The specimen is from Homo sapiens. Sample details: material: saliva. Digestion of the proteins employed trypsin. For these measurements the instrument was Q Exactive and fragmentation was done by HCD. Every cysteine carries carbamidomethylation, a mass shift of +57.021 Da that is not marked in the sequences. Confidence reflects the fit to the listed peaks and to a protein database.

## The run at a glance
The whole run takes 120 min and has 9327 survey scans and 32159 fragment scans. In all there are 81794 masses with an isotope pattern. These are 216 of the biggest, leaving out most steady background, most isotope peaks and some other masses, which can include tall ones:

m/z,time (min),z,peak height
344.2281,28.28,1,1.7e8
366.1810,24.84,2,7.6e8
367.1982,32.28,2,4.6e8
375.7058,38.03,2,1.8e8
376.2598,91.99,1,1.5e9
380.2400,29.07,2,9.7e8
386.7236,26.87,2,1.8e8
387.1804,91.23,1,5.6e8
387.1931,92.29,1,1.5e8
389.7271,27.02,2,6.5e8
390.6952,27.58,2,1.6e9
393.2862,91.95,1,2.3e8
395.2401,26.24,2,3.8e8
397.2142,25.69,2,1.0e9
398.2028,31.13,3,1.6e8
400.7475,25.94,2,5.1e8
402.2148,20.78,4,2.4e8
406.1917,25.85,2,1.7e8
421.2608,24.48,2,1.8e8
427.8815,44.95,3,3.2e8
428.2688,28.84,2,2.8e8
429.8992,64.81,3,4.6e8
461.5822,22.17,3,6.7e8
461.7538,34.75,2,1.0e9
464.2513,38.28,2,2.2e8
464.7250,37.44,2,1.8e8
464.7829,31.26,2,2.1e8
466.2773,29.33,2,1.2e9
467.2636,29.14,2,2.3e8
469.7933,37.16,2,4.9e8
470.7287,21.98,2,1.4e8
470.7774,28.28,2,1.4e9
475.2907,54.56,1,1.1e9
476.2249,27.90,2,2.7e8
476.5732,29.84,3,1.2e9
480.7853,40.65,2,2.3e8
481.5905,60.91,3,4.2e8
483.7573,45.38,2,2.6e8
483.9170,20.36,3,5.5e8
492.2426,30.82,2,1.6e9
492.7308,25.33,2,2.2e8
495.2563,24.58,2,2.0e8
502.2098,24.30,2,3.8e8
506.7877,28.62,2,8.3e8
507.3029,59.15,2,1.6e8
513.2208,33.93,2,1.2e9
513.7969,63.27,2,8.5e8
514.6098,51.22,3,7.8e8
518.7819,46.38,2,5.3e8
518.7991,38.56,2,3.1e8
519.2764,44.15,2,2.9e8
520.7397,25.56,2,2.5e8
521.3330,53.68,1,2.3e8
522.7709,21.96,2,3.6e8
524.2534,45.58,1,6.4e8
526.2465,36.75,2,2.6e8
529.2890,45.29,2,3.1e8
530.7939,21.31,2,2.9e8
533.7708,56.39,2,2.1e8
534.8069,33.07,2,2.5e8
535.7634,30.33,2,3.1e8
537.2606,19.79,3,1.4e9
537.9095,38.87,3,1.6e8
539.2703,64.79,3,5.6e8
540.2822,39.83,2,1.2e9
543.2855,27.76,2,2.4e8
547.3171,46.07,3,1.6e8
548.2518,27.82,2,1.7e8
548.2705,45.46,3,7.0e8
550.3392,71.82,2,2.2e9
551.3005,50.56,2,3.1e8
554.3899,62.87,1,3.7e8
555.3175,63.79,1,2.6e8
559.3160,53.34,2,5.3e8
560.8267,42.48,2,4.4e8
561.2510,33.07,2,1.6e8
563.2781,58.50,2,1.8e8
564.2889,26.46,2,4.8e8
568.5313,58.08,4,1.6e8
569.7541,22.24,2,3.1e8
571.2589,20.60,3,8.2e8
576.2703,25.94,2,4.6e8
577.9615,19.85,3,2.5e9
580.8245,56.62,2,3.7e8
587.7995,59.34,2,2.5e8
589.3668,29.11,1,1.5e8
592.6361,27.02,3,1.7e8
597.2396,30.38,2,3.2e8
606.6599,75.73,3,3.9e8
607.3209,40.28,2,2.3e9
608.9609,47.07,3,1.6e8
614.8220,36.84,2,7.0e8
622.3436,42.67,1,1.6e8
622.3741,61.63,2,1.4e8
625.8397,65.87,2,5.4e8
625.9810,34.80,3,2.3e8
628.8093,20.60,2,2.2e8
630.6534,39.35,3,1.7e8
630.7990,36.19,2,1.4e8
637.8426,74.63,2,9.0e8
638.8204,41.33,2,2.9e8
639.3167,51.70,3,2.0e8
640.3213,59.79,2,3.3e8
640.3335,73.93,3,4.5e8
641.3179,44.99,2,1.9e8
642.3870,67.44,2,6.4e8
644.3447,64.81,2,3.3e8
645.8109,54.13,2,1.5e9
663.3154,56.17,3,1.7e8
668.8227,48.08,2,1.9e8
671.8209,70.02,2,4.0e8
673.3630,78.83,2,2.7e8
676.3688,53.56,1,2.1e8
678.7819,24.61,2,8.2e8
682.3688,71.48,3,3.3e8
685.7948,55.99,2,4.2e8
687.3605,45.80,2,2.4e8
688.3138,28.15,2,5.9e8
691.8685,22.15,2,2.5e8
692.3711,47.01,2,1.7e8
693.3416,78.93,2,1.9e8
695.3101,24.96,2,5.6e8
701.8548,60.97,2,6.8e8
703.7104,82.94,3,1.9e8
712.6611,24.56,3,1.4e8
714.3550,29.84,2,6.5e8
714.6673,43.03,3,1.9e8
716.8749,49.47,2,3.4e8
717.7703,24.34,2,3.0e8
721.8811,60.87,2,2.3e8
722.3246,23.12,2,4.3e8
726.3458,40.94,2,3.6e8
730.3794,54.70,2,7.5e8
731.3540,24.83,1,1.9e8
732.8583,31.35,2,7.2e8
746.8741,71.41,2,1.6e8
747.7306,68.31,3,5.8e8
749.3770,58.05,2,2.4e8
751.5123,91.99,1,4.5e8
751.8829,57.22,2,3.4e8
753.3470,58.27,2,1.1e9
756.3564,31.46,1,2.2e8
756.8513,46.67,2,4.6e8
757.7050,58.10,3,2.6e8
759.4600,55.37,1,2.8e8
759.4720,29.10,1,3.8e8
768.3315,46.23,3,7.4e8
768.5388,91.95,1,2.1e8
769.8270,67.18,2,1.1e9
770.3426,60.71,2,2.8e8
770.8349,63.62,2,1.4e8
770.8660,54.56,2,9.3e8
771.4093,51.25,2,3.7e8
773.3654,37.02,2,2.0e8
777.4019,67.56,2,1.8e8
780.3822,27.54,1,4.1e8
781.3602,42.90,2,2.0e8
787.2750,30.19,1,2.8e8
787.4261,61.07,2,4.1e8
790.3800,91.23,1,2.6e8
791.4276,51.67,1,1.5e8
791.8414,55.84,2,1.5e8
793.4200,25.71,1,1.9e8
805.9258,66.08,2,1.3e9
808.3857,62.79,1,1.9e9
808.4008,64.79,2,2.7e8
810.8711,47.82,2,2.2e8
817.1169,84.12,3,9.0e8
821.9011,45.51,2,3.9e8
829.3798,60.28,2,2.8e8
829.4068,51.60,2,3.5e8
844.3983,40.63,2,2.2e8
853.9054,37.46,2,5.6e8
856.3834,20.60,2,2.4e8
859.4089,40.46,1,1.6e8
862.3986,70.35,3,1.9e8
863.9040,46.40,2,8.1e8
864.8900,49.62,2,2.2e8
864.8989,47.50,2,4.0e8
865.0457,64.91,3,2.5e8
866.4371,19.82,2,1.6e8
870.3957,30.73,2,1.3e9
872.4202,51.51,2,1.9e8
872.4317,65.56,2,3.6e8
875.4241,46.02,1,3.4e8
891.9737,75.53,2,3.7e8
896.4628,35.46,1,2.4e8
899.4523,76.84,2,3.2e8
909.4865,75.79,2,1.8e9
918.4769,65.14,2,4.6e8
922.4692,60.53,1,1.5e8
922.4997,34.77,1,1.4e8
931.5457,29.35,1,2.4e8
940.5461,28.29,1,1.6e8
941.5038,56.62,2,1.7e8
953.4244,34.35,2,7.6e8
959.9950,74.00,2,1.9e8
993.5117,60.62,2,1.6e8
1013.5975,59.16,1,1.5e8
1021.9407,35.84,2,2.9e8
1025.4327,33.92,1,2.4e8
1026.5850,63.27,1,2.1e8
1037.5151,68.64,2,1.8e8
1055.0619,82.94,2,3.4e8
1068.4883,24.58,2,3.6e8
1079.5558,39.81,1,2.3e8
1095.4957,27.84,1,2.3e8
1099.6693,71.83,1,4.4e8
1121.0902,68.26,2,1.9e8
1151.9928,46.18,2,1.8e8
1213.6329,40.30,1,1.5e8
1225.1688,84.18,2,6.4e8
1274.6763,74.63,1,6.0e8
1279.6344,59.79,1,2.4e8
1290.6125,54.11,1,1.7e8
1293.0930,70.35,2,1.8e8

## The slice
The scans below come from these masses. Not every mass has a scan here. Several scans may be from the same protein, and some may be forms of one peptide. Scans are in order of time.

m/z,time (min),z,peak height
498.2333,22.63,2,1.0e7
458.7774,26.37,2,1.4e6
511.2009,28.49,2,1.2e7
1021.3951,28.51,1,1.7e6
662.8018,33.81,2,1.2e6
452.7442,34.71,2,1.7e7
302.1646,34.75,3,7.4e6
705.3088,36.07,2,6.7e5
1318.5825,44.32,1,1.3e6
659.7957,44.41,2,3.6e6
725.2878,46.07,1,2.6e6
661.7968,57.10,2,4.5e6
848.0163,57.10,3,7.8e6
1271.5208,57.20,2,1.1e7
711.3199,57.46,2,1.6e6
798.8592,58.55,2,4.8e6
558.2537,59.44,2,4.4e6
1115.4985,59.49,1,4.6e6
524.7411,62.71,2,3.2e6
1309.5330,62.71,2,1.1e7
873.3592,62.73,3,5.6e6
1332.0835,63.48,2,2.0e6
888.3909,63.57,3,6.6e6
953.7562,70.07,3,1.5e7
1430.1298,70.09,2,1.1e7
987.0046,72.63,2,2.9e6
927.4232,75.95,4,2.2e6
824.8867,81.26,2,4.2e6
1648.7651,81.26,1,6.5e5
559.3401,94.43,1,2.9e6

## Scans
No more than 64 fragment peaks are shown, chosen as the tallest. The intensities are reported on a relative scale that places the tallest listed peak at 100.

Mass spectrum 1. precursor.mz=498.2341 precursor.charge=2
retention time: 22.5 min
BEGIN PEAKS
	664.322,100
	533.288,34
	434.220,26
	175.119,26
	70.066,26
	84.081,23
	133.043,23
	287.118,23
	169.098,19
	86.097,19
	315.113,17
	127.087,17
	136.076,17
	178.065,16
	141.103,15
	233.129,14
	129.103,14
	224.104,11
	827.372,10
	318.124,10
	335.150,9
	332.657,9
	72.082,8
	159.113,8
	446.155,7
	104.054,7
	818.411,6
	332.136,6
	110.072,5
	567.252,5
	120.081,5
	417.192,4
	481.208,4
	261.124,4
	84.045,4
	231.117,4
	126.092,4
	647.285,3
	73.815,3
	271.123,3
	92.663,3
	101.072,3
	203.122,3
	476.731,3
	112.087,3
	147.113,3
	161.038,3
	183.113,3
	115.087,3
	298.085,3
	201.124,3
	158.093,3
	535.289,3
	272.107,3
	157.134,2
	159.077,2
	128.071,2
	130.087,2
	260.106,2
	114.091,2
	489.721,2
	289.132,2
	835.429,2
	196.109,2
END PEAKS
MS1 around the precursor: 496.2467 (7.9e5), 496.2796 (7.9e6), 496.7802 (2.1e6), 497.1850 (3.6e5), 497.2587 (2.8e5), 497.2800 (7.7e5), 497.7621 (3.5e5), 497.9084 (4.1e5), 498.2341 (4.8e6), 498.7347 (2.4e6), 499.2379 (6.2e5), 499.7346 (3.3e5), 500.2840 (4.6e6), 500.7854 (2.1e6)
Possible identities:
  CK(carb)MVVCR 90%
From: Scavenger receptor cysteine-rich domain-containing protein DMBT1 (DMBT1, Q9UGM3)
Assignments: y1 at 175.119, y2 at 335.150, y3 at 434.220, y4 at 533.288, y5 at 664.322, y6 at 835.429, b2 at 332.136, y1-NH3 at 158.093, y2-NH3 at 318.124, y3-NH3 at 417.192, y6-NH3 at 818.411, b2-NH3 at 315.113, b3-NH3 at 446.155, a1 at 133.043, precursor-NH3²⁺ at 489.721, internal MV-CO at 203.122, internal MV at 231.117, internal VC at 260.106, Imm-V at 72.082, Imm-M at 104.054, Imm-R-NH3 at 112.087

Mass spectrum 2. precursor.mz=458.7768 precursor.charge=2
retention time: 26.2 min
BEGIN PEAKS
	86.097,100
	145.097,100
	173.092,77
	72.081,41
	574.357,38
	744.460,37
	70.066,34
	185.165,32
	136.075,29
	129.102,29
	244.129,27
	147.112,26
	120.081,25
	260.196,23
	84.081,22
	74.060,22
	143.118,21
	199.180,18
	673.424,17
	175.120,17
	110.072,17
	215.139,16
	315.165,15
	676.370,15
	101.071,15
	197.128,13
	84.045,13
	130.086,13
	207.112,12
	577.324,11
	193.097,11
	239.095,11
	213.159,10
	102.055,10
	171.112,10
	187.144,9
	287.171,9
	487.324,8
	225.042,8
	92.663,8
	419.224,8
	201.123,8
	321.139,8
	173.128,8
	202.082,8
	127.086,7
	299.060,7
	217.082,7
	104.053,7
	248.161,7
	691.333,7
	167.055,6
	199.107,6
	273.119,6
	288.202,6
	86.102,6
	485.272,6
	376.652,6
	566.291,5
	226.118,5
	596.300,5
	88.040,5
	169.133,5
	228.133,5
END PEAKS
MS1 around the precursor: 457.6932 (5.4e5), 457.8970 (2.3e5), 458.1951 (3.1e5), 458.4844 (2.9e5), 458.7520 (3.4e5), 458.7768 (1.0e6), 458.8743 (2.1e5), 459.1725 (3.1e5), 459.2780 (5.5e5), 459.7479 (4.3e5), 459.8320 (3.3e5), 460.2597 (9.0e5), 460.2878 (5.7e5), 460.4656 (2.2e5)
Possible identities:
  TAAVSGGIIK 99%
From: Scavenger receptor cysteine-rich domain-containing protein DMBT1 (DMBT1, Q9UGM3)
Assignments: y1 at 147.112, y2 at 260.196, y5 at 487.324, y6 at 574.357, y7 at 673.424, y8 at 744.460, b2 at 173.092, b3 at 244.129, y1-H2O at 129.102, y1-NH3 at 130.086, b3-H2O at 226.118, a1 at 74.060, a2 at 145.097, internal AV-CO at 143.118, internal AV at 171.112, internal SGG at 202.082, internal GGI at 228.133, internal AVSG at 315.165, Imm-V at 72.081, Imm-K-NH3 at 84.081, Imm-L/I at 86.097

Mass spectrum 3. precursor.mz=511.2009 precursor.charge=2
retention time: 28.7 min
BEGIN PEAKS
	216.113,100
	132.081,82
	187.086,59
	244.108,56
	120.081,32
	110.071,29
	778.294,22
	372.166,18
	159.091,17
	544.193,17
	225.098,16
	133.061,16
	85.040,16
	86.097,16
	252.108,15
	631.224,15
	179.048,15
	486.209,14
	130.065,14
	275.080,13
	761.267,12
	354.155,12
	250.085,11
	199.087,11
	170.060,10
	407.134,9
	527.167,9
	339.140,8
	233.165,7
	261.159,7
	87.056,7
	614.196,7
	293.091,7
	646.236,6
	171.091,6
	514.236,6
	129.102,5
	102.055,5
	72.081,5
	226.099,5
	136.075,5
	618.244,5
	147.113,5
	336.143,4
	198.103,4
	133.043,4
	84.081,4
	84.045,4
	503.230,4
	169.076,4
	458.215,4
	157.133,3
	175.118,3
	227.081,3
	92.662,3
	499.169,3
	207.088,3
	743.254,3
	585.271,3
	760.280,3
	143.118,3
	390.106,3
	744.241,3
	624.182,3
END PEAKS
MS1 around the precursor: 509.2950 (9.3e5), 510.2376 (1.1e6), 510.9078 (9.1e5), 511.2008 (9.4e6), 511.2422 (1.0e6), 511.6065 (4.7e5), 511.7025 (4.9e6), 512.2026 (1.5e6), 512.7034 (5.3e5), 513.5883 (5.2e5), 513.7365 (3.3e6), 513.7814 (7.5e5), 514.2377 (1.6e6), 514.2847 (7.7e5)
Possible identities:
  GWFSHNCN 99%
From: Scavenger receptor cysteine-rich domain-containing protein DMBT1 (DMBT1, Q9UGM3)
Assignments: y1 at 133.061, y2 at 293.091, y3 at 407.134, y4 at 544.193, y5 at 631.224, y6 at 778.294, b2 at 244.108, y2-H2O at 275.080, y3-NH3 at 390.106, y4-NH3 at 527.167, y5-NH3 at 614.196, y6-H2O at 760.280, y6-NH3 at 761.267, b2-H2O at 226.099, a2 at 216.113, internal SH-H2O at 207.088, internal SH at 225.098, internal HN at 252.108, internal SHN at 339.140, internal FSH-H2O at 354.155, internal FSH at 372.166, internal FSHN at 486.209, internal SHNC at 499.169, Imm-N at 87.056, Imm-H at 110.071, Imm-F at 120.081, Imm-C(cam) at 133.043, Imm-W at 159.091

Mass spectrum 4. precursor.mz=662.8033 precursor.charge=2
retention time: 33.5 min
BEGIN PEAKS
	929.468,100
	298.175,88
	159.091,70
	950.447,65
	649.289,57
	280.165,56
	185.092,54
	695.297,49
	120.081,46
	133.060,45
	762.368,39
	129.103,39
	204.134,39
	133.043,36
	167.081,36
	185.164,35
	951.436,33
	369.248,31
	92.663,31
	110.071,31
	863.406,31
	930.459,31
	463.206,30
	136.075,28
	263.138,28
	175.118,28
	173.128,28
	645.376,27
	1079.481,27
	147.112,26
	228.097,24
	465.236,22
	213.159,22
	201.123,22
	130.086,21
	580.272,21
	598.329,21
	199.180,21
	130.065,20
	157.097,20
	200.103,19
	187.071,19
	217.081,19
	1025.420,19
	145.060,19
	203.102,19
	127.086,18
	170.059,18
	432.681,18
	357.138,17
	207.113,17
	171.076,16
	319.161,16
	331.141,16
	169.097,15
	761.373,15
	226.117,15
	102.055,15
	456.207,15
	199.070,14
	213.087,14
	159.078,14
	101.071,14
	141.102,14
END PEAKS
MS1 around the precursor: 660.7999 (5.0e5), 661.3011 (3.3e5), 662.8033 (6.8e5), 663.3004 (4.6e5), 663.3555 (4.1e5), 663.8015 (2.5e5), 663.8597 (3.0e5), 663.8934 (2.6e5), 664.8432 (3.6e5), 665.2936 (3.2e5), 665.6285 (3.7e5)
Possible identities:
  SGTESTLWQCR 99%
From: Scavenger receptor cysteine-rich domain-containing protein DMBT1 (DMBT1, Q9UGM3)
Assignments: y1 at 175.118, y3 at 463.206, y4 at 649.289, y5 at 762.368, y7 at 950.447, y8 at 1079.481, b2 at 145.060, b3-H2O at 228.097, b4-H2O at 357.138, Imm-Q at 101.071, Imm-E at 102.055, Imm-C(cam) at 133.043, Imm-W at 159.091

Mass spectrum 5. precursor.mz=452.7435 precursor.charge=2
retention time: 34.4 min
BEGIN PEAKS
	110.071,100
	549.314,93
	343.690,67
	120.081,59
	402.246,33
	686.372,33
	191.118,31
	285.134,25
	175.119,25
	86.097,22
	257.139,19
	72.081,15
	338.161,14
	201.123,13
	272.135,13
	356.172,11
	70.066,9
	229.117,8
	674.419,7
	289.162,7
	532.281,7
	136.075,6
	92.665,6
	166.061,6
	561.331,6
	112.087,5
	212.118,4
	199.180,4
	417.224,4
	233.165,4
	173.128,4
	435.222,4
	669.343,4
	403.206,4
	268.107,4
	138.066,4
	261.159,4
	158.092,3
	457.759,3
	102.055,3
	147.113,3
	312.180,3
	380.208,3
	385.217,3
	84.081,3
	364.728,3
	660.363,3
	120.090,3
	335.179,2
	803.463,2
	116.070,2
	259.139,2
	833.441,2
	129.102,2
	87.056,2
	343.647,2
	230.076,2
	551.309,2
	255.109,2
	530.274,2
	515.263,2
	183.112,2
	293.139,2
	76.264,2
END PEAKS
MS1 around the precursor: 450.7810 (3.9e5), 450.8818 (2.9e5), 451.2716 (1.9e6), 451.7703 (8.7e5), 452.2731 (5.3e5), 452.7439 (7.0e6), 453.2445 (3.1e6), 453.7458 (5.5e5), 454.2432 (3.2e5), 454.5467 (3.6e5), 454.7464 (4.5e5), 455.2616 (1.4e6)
Possible identities:
  AFHFLNR 99%
From: Scavenger receptor cysteine-rich domain-containing protein DMBT1 (DMBT1, Q9UGM3)
Assignments: y1 at 175.119, y2 at 289.162, y3 at 402.246, y4 at 549.314, y5 at 686.372, y5²⁺ at 343.690, y6 at 833.441, y6²⁺ at 417.224, b3 at 356.172, y1-NH3 at 158.092, y2-NH3 at 272.135, y3-NH3 at 385.217, y5-NH3 at 669.343, y5-NH3²⁺ at 335.179, b3-H2O at 338.161, a2 at 191.118, internal FL-CO at 233.165, internal FH-CO at 257.139, internal FL at 261.159, internal FH at 285.134, Imm-L/I at 86.097, Imm-N at 87.056, Imm-H at 110.071, Imm-R-NH3 at 112.087, Imm-F at 120.081

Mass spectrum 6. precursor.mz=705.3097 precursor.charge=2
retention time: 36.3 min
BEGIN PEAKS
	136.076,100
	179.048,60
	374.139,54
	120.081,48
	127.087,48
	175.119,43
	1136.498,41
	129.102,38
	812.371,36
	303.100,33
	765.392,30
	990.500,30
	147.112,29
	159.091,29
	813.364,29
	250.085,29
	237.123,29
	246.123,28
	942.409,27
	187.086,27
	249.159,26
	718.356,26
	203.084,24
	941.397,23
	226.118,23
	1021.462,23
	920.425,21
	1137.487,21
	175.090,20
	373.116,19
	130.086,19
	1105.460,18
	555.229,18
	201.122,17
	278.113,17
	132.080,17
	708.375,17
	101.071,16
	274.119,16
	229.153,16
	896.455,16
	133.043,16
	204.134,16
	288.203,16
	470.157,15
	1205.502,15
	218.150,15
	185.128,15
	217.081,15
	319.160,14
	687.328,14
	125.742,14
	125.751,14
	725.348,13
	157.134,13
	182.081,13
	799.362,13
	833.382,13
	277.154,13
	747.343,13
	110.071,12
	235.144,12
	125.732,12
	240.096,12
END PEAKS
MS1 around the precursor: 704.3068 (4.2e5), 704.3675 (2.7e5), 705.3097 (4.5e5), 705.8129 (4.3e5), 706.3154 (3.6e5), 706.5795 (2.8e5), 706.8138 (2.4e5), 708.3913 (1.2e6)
Possible identities:
  SWDTSDANVVCR 99%
From: Scavenger receptor cysteine-rich domain-containing protein DMBT1 (DMBT1, Q9UGM3)
Assignments: y1 at 175.119, y6 at 718.356, y7 at 833.382, y8 at 920.425, y9 at 1021.462, y10 at 1136.498, b2 at 274.119, a2 at 246.123, Imm-C(cam) at 133.043, Imm-W at 159.091

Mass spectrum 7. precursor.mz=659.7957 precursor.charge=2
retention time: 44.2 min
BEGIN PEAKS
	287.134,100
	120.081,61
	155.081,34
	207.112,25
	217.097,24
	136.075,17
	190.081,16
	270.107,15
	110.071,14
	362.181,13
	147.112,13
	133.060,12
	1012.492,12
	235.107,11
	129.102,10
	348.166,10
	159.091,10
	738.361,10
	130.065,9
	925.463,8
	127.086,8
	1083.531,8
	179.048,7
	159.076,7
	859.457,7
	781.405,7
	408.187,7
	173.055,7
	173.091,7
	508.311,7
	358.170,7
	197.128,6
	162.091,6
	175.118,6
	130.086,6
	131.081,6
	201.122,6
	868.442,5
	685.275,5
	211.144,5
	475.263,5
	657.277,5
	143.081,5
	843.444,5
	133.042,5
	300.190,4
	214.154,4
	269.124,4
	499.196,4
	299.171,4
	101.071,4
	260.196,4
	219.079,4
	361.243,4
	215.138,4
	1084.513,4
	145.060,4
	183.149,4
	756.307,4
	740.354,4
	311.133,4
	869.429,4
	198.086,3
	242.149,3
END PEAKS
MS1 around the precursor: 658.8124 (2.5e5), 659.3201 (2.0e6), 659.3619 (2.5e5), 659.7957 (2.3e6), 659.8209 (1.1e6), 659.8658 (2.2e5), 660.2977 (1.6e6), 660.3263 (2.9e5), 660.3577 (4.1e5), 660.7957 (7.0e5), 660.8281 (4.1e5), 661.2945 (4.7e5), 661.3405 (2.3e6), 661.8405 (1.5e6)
Possible identities:
  QLGCGWATSAPGN 99%
From: Scavenger receptor cysteine-rich domain-containing protein DMBT1 (DMBT1, Q9UGM3)
Assignments: y1 at 133.060, y2 at 190.081, y3 at 287.134, y4 at 358.170, b2 at 242.149, b3 at 299.171, y2-NH3 at 173.055, y3-H2O at 269.124, y3-NH3 at 270.107, b5-NH3 at 499.196, b6-NH3 at 685.275, b7-NH3 at 756.307, a1 at 101.071, a2 at 214.154, Imm-C(cam) at 133.042, Imm-W at 159.091

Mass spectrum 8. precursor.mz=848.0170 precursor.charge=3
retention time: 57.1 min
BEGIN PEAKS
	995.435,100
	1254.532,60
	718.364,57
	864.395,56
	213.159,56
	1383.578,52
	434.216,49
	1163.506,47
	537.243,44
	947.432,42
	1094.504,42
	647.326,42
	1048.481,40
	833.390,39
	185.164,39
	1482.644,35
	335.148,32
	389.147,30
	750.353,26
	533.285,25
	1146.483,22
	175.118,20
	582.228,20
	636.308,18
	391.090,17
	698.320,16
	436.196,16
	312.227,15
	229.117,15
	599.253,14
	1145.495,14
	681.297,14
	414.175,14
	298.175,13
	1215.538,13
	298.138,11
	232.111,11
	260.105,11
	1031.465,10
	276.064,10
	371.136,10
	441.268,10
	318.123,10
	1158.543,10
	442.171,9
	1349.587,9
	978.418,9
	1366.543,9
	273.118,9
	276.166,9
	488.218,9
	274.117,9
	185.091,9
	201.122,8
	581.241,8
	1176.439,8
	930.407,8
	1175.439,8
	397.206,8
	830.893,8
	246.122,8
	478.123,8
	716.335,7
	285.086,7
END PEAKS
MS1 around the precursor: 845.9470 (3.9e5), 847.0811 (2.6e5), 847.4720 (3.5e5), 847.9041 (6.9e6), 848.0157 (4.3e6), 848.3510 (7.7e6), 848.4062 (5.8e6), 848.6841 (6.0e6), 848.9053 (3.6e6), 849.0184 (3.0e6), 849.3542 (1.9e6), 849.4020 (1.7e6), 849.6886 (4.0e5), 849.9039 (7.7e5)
Possible identities:
  QGSWGTVCDDSWDTNDANVVCR 99%
From: Scavenger receptor cysteine-rich domain-containing protein DMBT1 (DMBT1, Q9UGM3)
Assignments: y1 at 175.118, y2 at 335.148, y3 at 434.216, y4 at 533.285, y5 at 647.326, y6 at 718.364, y7 at 833.390, y8 at 947.432, y9 at 1048.481, y10 at 1163.506, y11 at 1349.587, b3 at 273.118, b7 at 716.335, y2-NH3 at 318.123, y8-NH3 at 930.407, y10-H2O at 1145.495, y10-NH3 at 1146.483, b4-NH3 at 442.171, b6-H2O at 599.253, b7-H2O at 698.320, b11-H2O at 1175.439, internal DSW-H2O at 371.136, internal DSW at 389.147, internal CDD at 391.090, internal CDDS at 478.123, b11-H2O iso1 at 1176.439

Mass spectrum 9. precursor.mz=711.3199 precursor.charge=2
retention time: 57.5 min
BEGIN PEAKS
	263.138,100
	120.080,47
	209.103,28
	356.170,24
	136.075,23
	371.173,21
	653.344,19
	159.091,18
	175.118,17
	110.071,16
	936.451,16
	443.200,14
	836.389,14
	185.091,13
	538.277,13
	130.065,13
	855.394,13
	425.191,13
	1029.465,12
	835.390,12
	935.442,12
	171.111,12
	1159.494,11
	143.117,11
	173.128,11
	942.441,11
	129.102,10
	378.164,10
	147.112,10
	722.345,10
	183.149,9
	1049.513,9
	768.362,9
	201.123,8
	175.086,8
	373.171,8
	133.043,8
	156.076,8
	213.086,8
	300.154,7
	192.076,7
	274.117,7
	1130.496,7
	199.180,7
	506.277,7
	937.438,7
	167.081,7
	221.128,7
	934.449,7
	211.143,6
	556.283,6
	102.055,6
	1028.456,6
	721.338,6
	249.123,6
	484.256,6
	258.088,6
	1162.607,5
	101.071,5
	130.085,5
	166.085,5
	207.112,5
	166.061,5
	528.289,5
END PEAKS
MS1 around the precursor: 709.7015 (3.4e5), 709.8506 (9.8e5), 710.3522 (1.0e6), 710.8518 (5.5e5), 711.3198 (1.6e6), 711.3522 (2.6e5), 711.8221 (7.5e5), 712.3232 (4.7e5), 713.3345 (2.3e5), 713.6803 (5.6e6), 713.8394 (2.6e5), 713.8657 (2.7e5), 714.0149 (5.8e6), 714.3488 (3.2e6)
Possible identities:
  GSFTSSSN(deam)FMSIR 99%
From: Scavenger receptor cysteine-rich domain-containing protein DMBT1 (DMBT1, Q9UGM3)
Assignments: y1 at 175.118, y4 at 506.277, y5 at 653.344, y6 at 768.362, y7 at 855.394, y8 at 942.441, y9 at 1029.465, y10 at 1130.496, b3-H2O at 274.117, Imm-F at 120.080

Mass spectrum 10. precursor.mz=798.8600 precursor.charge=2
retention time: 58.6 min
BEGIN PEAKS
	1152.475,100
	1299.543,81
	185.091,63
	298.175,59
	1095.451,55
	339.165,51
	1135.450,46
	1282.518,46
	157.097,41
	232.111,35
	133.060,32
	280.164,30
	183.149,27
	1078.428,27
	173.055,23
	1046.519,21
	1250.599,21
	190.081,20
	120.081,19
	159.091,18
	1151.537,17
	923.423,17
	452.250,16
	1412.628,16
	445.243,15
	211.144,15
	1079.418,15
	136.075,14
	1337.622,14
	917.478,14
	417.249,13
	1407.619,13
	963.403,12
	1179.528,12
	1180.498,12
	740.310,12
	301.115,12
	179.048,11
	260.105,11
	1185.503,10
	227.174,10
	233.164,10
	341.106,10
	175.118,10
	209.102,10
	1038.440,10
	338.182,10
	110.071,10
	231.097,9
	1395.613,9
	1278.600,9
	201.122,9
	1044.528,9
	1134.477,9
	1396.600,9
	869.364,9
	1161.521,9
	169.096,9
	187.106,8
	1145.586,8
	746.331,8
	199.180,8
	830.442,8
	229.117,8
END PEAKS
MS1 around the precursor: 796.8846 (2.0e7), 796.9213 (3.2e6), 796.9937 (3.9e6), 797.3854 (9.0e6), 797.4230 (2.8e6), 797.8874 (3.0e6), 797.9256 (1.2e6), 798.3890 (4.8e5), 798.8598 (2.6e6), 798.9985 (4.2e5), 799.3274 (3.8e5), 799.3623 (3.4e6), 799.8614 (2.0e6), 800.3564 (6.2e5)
Possible identities:
  CVWDIEVQN(deam)NYR 20%
  CVWDIEVQNN(deam)YR 15%
  CVWDIEVQ(deam)NNYR 10%
Positional isomers that this scan does not fully resolve.
From: Scavenger receptor cysteine-rich domain-containing protein DMBT1 (DMBT1, Q9UGM3), if the peptide is right
Assignments for the first candidate: y1 at 175.118, y2 at 338.182, y7 at 923.423, y9 at 1151.537, y10 at 1337.622, b2 at 260.105, a2 at 232.111, Imm-Y at 136.075, Imm-W at 159.091

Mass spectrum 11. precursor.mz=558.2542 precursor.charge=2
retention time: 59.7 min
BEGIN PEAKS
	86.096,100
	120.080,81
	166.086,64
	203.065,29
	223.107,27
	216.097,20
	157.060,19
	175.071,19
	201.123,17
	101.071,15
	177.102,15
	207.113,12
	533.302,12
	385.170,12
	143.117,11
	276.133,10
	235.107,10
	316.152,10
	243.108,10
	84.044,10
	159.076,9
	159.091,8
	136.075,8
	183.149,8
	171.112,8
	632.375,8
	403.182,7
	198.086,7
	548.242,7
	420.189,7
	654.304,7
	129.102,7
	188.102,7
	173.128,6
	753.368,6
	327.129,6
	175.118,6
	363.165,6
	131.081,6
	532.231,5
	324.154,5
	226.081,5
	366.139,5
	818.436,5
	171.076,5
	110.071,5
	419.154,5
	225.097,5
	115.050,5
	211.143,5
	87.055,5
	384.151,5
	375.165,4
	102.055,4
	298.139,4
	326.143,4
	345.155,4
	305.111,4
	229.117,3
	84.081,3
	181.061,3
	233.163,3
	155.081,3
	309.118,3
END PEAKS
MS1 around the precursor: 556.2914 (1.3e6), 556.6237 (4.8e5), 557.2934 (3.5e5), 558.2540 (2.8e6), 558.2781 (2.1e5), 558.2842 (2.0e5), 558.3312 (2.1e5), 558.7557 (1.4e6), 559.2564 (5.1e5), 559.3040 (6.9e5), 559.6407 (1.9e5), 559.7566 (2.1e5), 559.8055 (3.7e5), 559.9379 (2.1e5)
Possible identities:
  SDISFQNTGF 99%
From: Scavenger receptor cysteine-rich domain-containing protein DMBT1 (DMBT1, Q9UGM3)
Assignments: y1 at 166.086, y2 at 223.107, y3 at 324.154, b2 at 203.065, b3 at 316.152, b4 at 403.182, y4-H2O at 420.189, y5-H2O at 548.242, b3-H2O at 298.139, b4-H2O at 385.170, a2 at 175.071, internal TG-CO at 131.081, internal TG at 159.076, internal IS-CO at 173.128, internal NT-CO at 188.102, internal NT-H2O at 198.086, internal IS at 201.123, internal SF-CO at 207.113, internal NT at 216.097, internal DI at 229.117, internal SF at 235.107, internal QN at 243.108, internal FQ at 276.133, internal SFQ-H2O at 345.155, internal SFQ at 363.165, Imm-Q-NH3 at 84.044, Imm-L/I at 86.096, Imm-N at 87.055, Imm-Q at 101.071, Imm-F at 120.080

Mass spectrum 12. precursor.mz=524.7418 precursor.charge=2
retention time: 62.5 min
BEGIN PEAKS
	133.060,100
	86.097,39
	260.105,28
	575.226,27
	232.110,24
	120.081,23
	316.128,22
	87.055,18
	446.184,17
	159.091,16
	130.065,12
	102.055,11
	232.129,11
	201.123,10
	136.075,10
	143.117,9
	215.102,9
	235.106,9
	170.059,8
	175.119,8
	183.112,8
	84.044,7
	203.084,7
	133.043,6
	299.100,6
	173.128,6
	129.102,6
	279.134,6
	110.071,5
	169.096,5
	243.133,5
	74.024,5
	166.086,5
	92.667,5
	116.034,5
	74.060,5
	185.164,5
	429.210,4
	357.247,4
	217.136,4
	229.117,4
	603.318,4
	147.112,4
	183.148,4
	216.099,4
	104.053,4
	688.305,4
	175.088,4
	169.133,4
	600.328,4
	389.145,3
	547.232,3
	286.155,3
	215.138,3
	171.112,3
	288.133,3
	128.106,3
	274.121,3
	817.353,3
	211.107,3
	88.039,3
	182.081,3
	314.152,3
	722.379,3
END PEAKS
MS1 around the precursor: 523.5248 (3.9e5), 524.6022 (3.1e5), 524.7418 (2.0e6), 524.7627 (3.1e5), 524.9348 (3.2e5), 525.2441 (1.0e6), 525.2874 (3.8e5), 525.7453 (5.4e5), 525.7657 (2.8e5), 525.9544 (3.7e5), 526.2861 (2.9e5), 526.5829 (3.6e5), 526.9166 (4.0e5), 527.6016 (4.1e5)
Possible identities:
  CVWEIEVN 98%
From: Scavenger receptor cysteine-rich domain-containing protein DMBT1 (DMBT1, Q9UGM3)
Assignments: y1 at 133.060, y2 at 232.129, b2 at 260.105, b3 at 446.184, b4 at 575.226, b5 at 688.305, b6 at 817.353, y1-NH3 at 116.034, y2-NH3 at 215.102, a1 at 133.043, a2 at 232.110, a4 at 547.232, internal EV-CO at 201.123, internal EV-H2O at 211.107, internal EI-CO at 215.138, internal EV at 229.117, internal EI at 243.133, internal VW at 286.155, internal WE-CO at 288.133, internal WE at 316.128, internal WEI at 429.210, Imm-E-H2O at 84.044, Imm-L/I at 86.097, Imm-N at 87.055, Imm-E at 102.055, Imm-W at 159.091

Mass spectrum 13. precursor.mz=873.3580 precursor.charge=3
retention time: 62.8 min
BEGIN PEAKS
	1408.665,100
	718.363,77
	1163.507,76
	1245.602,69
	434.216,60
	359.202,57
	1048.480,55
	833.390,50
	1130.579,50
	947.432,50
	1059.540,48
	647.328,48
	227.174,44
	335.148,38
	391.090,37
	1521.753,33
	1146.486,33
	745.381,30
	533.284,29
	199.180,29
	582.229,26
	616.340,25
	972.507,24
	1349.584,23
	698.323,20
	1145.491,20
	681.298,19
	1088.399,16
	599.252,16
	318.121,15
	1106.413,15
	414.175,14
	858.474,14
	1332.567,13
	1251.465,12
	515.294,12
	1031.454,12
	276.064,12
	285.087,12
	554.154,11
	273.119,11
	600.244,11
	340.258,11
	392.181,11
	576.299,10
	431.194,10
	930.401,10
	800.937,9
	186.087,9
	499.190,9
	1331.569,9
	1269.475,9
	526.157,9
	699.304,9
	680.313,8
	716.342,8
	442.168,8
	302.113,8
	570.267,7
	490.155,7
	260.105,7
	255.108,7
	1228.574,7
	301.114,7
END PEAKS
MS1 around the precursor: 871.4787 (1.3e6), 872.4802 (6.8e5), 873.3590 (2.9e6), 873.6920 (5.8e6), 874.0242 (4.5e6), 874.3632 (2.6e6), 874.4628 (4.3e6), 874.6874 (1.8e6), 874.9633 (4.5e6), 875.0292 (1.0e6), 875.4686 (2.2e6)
Possible identities:
  QGSWGTVCDDYWDTNDANVVCR 99%
From: Scavenger receptor cysteine-rich domain-containing protein DMBT1 (DMBT1, Q9UGM3)
Assignments: y2 at 335.148, y3 at 434.216, y4 at 533.284, y5 at 647.328, y6 at 718.363, y7 at 833.390, y8 at 947.432, y9 at 1048.480, y10 at 1163.507, y11 at 1349.584, b2 at 186.087, b3 at 273.119, b10 at 1106.413, b11 at 1269.475, y2-NH3 at 318.121, y8-NH3 at 930.401, y9-NH3 at 1031.454, y10-H2O at 1145.491, y10-NH3 at 1146.486, y11-H2O at 1331.569, y11-NH3 at 1332.567, b3-H2O at 255.108, b4-NH3 at 442.168, b5-NH3 at 499.190, b6-H2O at 599.252, b6-NH3 at 600.244, b7-H2O at 698.323, b7-NH3 at 699.304, b10-H2O at 1088.399, b11-H2O at 1251.465, internal VC at 260.105, internal CD at 276.064, internal NDA at 301.114, internal WD at 302.113, internal CDD at 391.090, internal VCDD at 490.155, internal CDDY at 554.154

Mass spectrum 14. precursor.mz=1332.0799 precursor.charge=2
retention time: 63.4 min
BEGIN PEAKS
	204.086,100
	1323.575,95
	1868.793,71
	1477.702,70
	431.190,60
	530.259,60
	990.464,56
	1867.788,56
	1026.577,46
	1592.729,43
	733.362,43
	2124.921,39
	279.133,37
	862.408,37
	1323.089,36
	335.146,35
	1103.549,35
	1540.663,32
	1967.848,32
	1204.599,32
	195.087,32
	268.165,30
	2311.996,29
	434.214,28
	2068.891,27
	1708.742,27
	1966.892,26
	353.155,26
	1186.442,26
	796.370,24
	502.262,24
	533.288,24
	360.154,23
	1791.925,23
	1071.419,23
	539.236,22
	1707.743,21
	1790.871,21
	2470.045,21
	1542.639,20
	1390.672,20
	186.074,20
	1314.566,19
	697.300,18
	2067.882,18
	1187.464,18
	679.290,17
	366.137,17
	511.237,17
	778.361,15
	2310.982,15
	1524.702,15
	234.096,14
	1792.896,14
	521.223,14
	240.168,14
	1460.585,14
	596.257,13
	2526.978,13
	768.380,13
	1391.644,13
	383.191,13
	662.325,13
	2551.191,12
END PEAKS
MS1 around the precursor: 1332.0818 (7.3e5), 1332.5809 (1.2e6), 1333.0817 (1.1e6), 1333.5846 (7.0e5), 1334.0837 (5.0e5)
Possible identities:
  HGGTWGTVCDDSWTIQEAEVVCR 99%
From: Scavenger receptor cysteine-rich domain-containing protein DMBT1 (DMBT1, Q9UGM3)
Assignments: y2 at 335.146, y3 at 434.214, y4 at 533.288, y5 at 662.325, y6 at 733.362, y7 at 862.408, y8 at 990.464, y9 at 1103.549, y10 at 1204.599, y11 at 1390.672, y12 at 1477.702, y13 at 1592.729, y14 at 1707.743, y15 at 1867.788, y16 at 1966.892, y17 at 2067.882, y18 at 2124.921, y19 at 2310.982, b2 at 195.087, b4 at 353.155, b5 at 539.236, b6 at 596.257, b7 at 697.300, b8 at 796.370, b10 at 1071.419, b11 at 1186.442, b3-H2O at 234.096, b5-H2O at 521.223, b7-H2O at 679.290, b8-H2O at 778.361, b21-NH3 at 2311.996, a5 at 511.237, a8 at 768.380, precursor-H2O²⁺ at 1323.089, precursor-NH3²⁺ at 1323.575, y14 iso1 at 1708.742, y15 iso1 at 1868.793, y17 iso1 at 2068.891

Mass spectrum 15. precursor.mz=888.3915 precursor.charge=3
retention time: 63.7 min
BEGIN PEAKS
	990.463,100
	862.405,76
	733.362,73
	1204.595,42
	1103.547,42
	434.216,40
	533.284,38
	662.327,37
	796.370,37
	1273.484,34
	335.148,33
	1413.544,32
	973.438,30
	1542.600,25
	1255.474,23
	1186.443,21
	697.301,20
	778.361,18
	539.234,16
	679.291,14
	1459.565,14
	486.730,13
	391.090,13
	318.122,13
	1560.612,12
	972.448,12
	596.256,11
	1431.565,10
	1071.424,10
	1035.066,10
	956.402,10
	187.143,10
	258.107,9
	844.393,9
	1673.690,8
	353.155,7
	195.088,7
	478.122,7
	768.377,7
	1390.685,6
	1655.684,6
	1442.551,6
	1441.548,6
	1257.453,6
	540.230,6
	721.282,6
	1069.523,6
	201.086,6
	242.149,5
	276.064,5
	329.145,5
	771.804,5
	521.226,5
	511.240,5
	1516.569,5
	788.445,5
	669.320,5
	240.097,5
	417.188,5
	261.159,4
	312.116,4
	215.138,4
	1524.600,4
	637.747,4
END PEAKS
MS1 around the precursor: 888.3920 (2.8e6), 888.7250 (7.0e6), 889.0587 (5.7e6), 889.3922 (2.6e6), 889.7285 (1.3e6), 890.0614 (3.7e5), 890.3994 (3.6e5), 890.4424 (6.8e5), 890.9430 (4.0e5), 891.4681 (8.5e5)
Same neutral mass as scan 14, at another charge and at about the same time. Recurring here: that scan's y3, y4, y5, y6, y7, y8, y9 and y10.
Possible identities:
  HGGTWGTVCDDSWTIQEAEVVCR 99%
From: Scavenger receptor cysteine-rich domain-containing protein DMBT1 (DMBT1, Q9UGM3)
Assignments: y2 at 335.148, y3 at 434.216, y4 at 533.284, y5 at 662.327, y6 at 733.362, y7 at 862.405, y8 at 990.463, y9 at 1103.547, y10 at 1204.595, b2 at 195.088, b4 at 353.155, b5 at 539.234, b6 at 596.256, b7 at 697.301, b8 at 796.370, b9 at 956.402, b10 at 1071.424, b11 at 1186.443, b12 at 1273.484, b13 at 1459.565, b14 at 1560.612, b15 at 1673.690, y2-NH3 at 318.122, y3-NH3 at 417.188, y7-H2O at 844.393, y8-H2O at 972.448, y8-NH3 at 973.438, y8-H2O²⁺ at 486.730, b5-H2O at 521.226, b7-H2O at 679.291, b8-H2O at 778.361, b12-H2O at 1255.474, b13-H2O at 1441.548, b13-H2O²⁺ at 721.282, b14-H2O at 1542.600, b14-H2O²⁺ at 771.804, b15-H2O at 1655.684, a5 at 511.240, a8 at 768.377, a13 at 1431.565, internal TI-CO at 187.143, internal EA at 201.086, internal TI at 215.138, internal QE-H2O at 240.097, internal IQ at 242.149, internal QE at 258.107, internal CD at 276.064, internal QEA at 329.145, internal CDD at 391.090, internal CDDS at 478.122, b13-H2O iso1 at 1442.551

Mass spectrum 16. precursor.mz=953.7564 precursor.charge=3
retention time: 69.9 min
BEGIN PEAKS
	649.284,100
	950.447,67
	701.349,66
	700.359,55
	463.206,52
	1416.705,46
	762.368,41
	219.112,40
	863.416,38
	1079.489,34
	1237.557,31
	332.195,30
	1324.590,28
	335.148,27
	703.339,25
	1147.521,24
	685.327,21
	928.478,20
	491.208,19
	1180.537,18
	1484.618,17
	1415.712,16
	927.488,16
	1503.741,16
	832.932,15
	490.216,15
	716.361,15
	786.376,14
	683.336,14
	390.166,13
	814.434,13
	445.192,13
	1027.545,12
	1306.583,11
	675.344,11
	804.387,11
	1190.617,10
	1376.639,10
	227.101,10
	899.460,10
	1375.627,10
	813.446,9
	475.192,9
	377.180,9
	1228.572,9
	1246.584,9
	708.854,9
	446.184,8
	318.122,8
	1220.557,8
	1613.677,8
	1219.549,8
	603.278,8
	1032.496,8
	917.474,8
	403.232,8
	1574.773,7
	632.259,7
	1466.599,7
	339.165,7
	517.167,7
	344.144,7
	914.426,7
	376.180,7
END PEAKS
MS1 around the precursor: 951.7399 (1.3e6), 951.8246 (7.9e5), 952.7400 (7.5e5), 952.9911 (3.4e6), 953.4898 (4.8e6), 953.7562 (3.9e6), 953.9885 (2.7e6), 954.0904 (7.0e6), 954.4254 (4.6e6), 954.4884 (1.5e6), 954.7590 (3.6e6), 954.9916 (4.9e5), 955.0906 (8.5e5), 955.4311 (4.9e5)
Compared with scan 4, this peptide measures about 1534.66 Da heavier. Shared peaks include that scan's y3, y4, y5, y7 and y8.
Possible identities:
  FGSGSGPITLDDVECSGTESTLWQCR 99%
From: Scavenger receptor cysteine-rich domain-containing protein DMBT1 (DMBT1, Q9UGM3)
Assignments: y2 at 335.148, y3 at 463.206, y4 at 649.284, y5 at 762.368, y6 at 863.416, y7 at 950.447, y8 at 1079.489, y9 at 1180.537, y10 at 1237.557, y11 at 1324.590, y12 at 1484.618, b8 at 703.339, b9 at 804.387, b10 at 917.474, b11 at 1032.496, b12 at 1147.521, b13 at 1246.584, b14 at 1375.627, y2-NH3 at 318.122, y3-NH3 at 446.184, y4-NH3 at 632.259, y10-H2O at 1219.549, y11-H2O at 1306.583, y12-H2O at 1466.599, b6-H2O at 475.192, b8-H2O at 685.327, b9-H2O at 786.376, b10-H2O at 899.460, b13-H2O at 1228.572, a8 at 675.344, internal LDD at 344.144, internal TLDD at 445.192, y10-H2O iso1 at 1220.557, b14 iso1 at 1376.639

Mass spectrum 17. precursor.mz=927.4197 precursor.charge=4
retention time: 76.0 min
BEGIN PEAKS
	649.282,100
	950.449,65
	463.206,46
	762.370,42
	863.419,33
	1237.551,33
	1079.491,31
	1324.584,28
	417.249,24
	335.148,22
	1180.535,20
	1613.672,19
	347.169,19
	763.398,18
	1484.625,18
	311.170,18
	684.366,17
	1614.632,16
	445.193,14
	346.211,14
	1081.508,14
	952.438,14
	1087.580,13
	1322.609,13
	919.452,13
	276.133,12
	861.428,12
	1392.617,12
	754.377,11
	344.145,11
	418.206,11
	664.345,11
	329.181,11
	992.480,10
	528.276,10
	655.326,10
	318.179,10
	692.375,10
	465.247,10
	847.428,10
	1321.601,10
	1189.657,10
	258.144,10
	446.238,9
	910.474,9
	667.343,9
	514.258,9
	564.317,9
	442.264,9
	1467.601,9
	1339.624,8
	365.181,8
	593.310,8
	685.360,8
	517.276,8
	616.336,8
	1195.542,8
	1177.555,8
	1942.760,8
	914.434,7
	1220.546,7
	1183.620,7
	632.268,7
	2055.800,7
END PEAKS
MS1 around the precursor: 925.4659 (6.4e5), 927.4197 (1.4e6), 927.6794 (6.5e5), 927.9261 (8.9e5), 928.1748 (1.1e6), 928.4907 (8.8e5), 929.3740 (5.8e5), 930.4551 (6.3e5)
Possible identities:
  AVSALGNAYFGSGSGPITLDDVECSGTESTLWQCR picked at isotope +1 45%
From: Scavenger receptor cysteine-rich domain-containing protein DMBT1 (DMBT1, Q9UGM3), if the peptide is right
Assignments: y2 at 335.148, y3 at 463.206, y4 at 649.282, y5 at 762.370, y6 at 863.419, y7 at 950.449, y8 at 1079.491, y9 at 1180.535, y10 at 1237.551, y11 at 1324.584, y12 at 1484.625, y13 at 1613.672, b3 at 258.144, b4 at 329.181, b5 at 442.264, b8 at 684.366, b9 at 847.428, b15 at 1339.624, y3-H2O at 445.193, y10-NH3 at 1220.546, y12-NH3 at 1467.601, b4-H2O at 311.170, b8-NH3 at 667.343, b13-H2O at 1177.555, b15-H2O at 1321.601, b15-NH3 at 1322.609, internal LDD at 344.145, internal PITLDD at 655.326

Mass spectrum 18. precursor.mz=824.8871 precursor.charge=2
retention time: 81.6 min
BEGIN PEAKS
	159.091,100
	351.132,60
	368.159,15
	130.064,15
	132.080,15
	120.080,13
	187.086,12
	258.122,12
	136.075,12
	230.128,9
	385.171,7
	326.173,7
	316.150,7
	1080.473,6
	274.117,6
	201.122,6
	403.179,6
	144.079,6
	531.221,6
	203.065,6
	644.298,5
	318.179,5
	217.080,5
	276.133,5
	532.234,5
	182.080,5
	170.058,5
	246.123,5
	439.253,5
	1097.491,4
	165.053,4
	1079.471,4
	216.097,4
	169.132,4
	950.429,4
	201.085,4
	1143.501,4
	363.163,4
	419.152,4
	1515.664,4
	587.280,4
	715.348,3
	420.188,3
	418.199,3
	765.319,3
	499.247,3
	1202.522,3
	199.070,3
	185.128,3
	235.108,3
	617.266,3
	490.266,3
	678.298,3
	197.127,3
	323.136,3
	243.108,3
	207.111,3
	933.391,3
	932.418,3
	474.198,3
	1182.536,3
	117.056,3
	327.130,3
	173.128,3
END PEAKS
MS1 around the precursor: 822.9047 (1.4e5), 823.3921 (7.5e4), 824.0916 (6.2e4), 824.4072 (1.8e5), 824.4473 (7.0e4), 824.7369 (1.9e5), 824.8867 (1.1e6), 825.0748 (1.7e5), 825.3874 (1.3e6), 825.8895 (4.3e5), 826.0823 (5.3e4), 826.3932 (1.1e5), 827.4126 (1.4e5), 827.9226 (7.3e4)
Against scan 11, the neutral mass is about 533.27 Da heavier. Shared peaks include scan 11's b2, b3 and b4.
Possible identities:
  SDISFQNTGFLAWY 99%
From: Scavenger receptor cysteine-rich domain-containing protein DMBT1 (DMBT1, Q9UGM3)
Assignments: y1 at 182.080, y2 at 368.159, b2 at 203.065, b3 at 316.150, b4 at 403.179, b6 at 678.298, b9 at 950.429, b10 at 1097.491, b4-H2O at 385.171, b5-H2O at 532.234, b9-H2O at 932.418, b9-NH3 at 933.391, b10-H2O at 1079.471, b10-NH3 at 1080.473, internal IS-CO at 173.128, internal LA at 185.128, internal IS at 201.122, internal SF-CO at 207.111, internal NT at 216.097, internal AW-CO at 230.128, internal SF at 235.108, internal QN at 243.108, internal AW at 258.122, internal FQ at 276.133, internal GFL at 318.179, internal SFQ at 363.163, internal NTGF at 420.188, Imm-F at 120.080, Imm-Y at 136.075, Imm-W at 159.091

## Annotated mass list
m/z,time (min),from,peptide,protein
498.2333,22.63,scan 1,CK(carb)MVVCR,DMBT1
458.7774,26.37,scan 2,TAAVSGGIIK,DMBT1
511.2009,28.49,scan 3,GWFSHNCN,DMBT1
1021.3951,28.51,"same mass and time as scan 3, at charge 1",GWFSHNCN,DMBT1
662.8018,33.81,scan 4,SGTESTLWQCR,DMBT1
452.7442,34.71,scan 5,AFHFLNR,DMBT1
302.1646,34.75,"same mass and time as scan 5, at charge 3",AFHFLNR,DMBT1
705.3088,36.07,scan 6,SWDTSDANVVCR,DMBT1
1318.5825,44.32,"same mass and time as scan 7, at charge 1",QLGCGWATSAPGN,DMBT1
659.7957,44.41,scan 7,QLGCGWATSAPGN,DMBT1
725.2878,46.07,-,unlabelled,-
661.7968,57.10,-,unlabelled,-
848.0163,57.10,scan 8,QGSWGTVCDDSWDTNDANVVCR,DMBT1
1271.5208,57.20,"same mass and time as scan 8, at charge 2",QGSWGTVCDDSWDTNDANVVCR,DMBT1
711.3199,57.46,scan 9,GSFTSSSN(deam)FMSIR,DMBT1
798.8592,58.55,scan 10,CVWDIEVQN(deam)NYR (only a guess),"DMBT1, if the peptide is right"
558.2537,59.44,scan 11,SDISFQNTGF,DMBT1
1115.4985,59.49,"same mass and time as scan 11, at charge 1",SDISFQNTGF,DMBT1
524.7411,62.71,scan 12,CVWEIEVN,DMBT1
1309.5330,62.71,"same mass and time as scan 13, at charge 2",QGSWGTVCDDYWDTNDANVVCR,DMBT1
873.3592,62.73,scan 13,QGSWGTVCDDYWDTNDANVVCR,DMBT1
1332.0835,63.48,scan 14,HGGTWGTVCDDSWTIQEAEVVCR,DMBT1
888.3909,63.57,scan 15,HGGTWGTVCDDSWTIQEAEVVCR,DMBT1
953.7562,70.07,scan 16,FGSGSGPITLDDVECSGTESTLWQCR,DMBT1
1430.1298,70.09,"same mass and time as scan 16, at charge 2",FGSGSGPITLDDVECSGTESTLWQCR,DMBT1
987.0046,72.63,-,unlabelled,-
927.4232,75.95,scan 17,AVSALGNAYFGSGSGPITLDDVECSGTESTLWQCR picked at isotope +1 (only a guess),"DMBT1, if the peptide is right"
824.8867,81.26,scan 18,SDISFQNTGFLAWY,DMBT1
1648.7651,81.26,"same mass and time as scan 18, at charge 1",SDISFQNTGFLAWY,DMBT1
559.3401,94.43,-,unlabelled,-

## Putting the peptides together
- Scans 1, 2, 3, 4, 5, 6, 7, 8, 9, 11, 12, 13, 14, 15, 16 and 18: 15 peptides of Scavenger receptor cysteine-rich domain-containing protein DMBT1 (DMBT1, Q9UGM3). These scans cover residues 391-415, 1011-1032, 1527-1548, 1792-1799, 1861-1874, 1903-1925, 1941-1966, 1969-1976, 2086-2098, 2198-2207, 2346-2352 and 2360-2366 of its 2413 residues. Scans 10 and 17 may belong here too.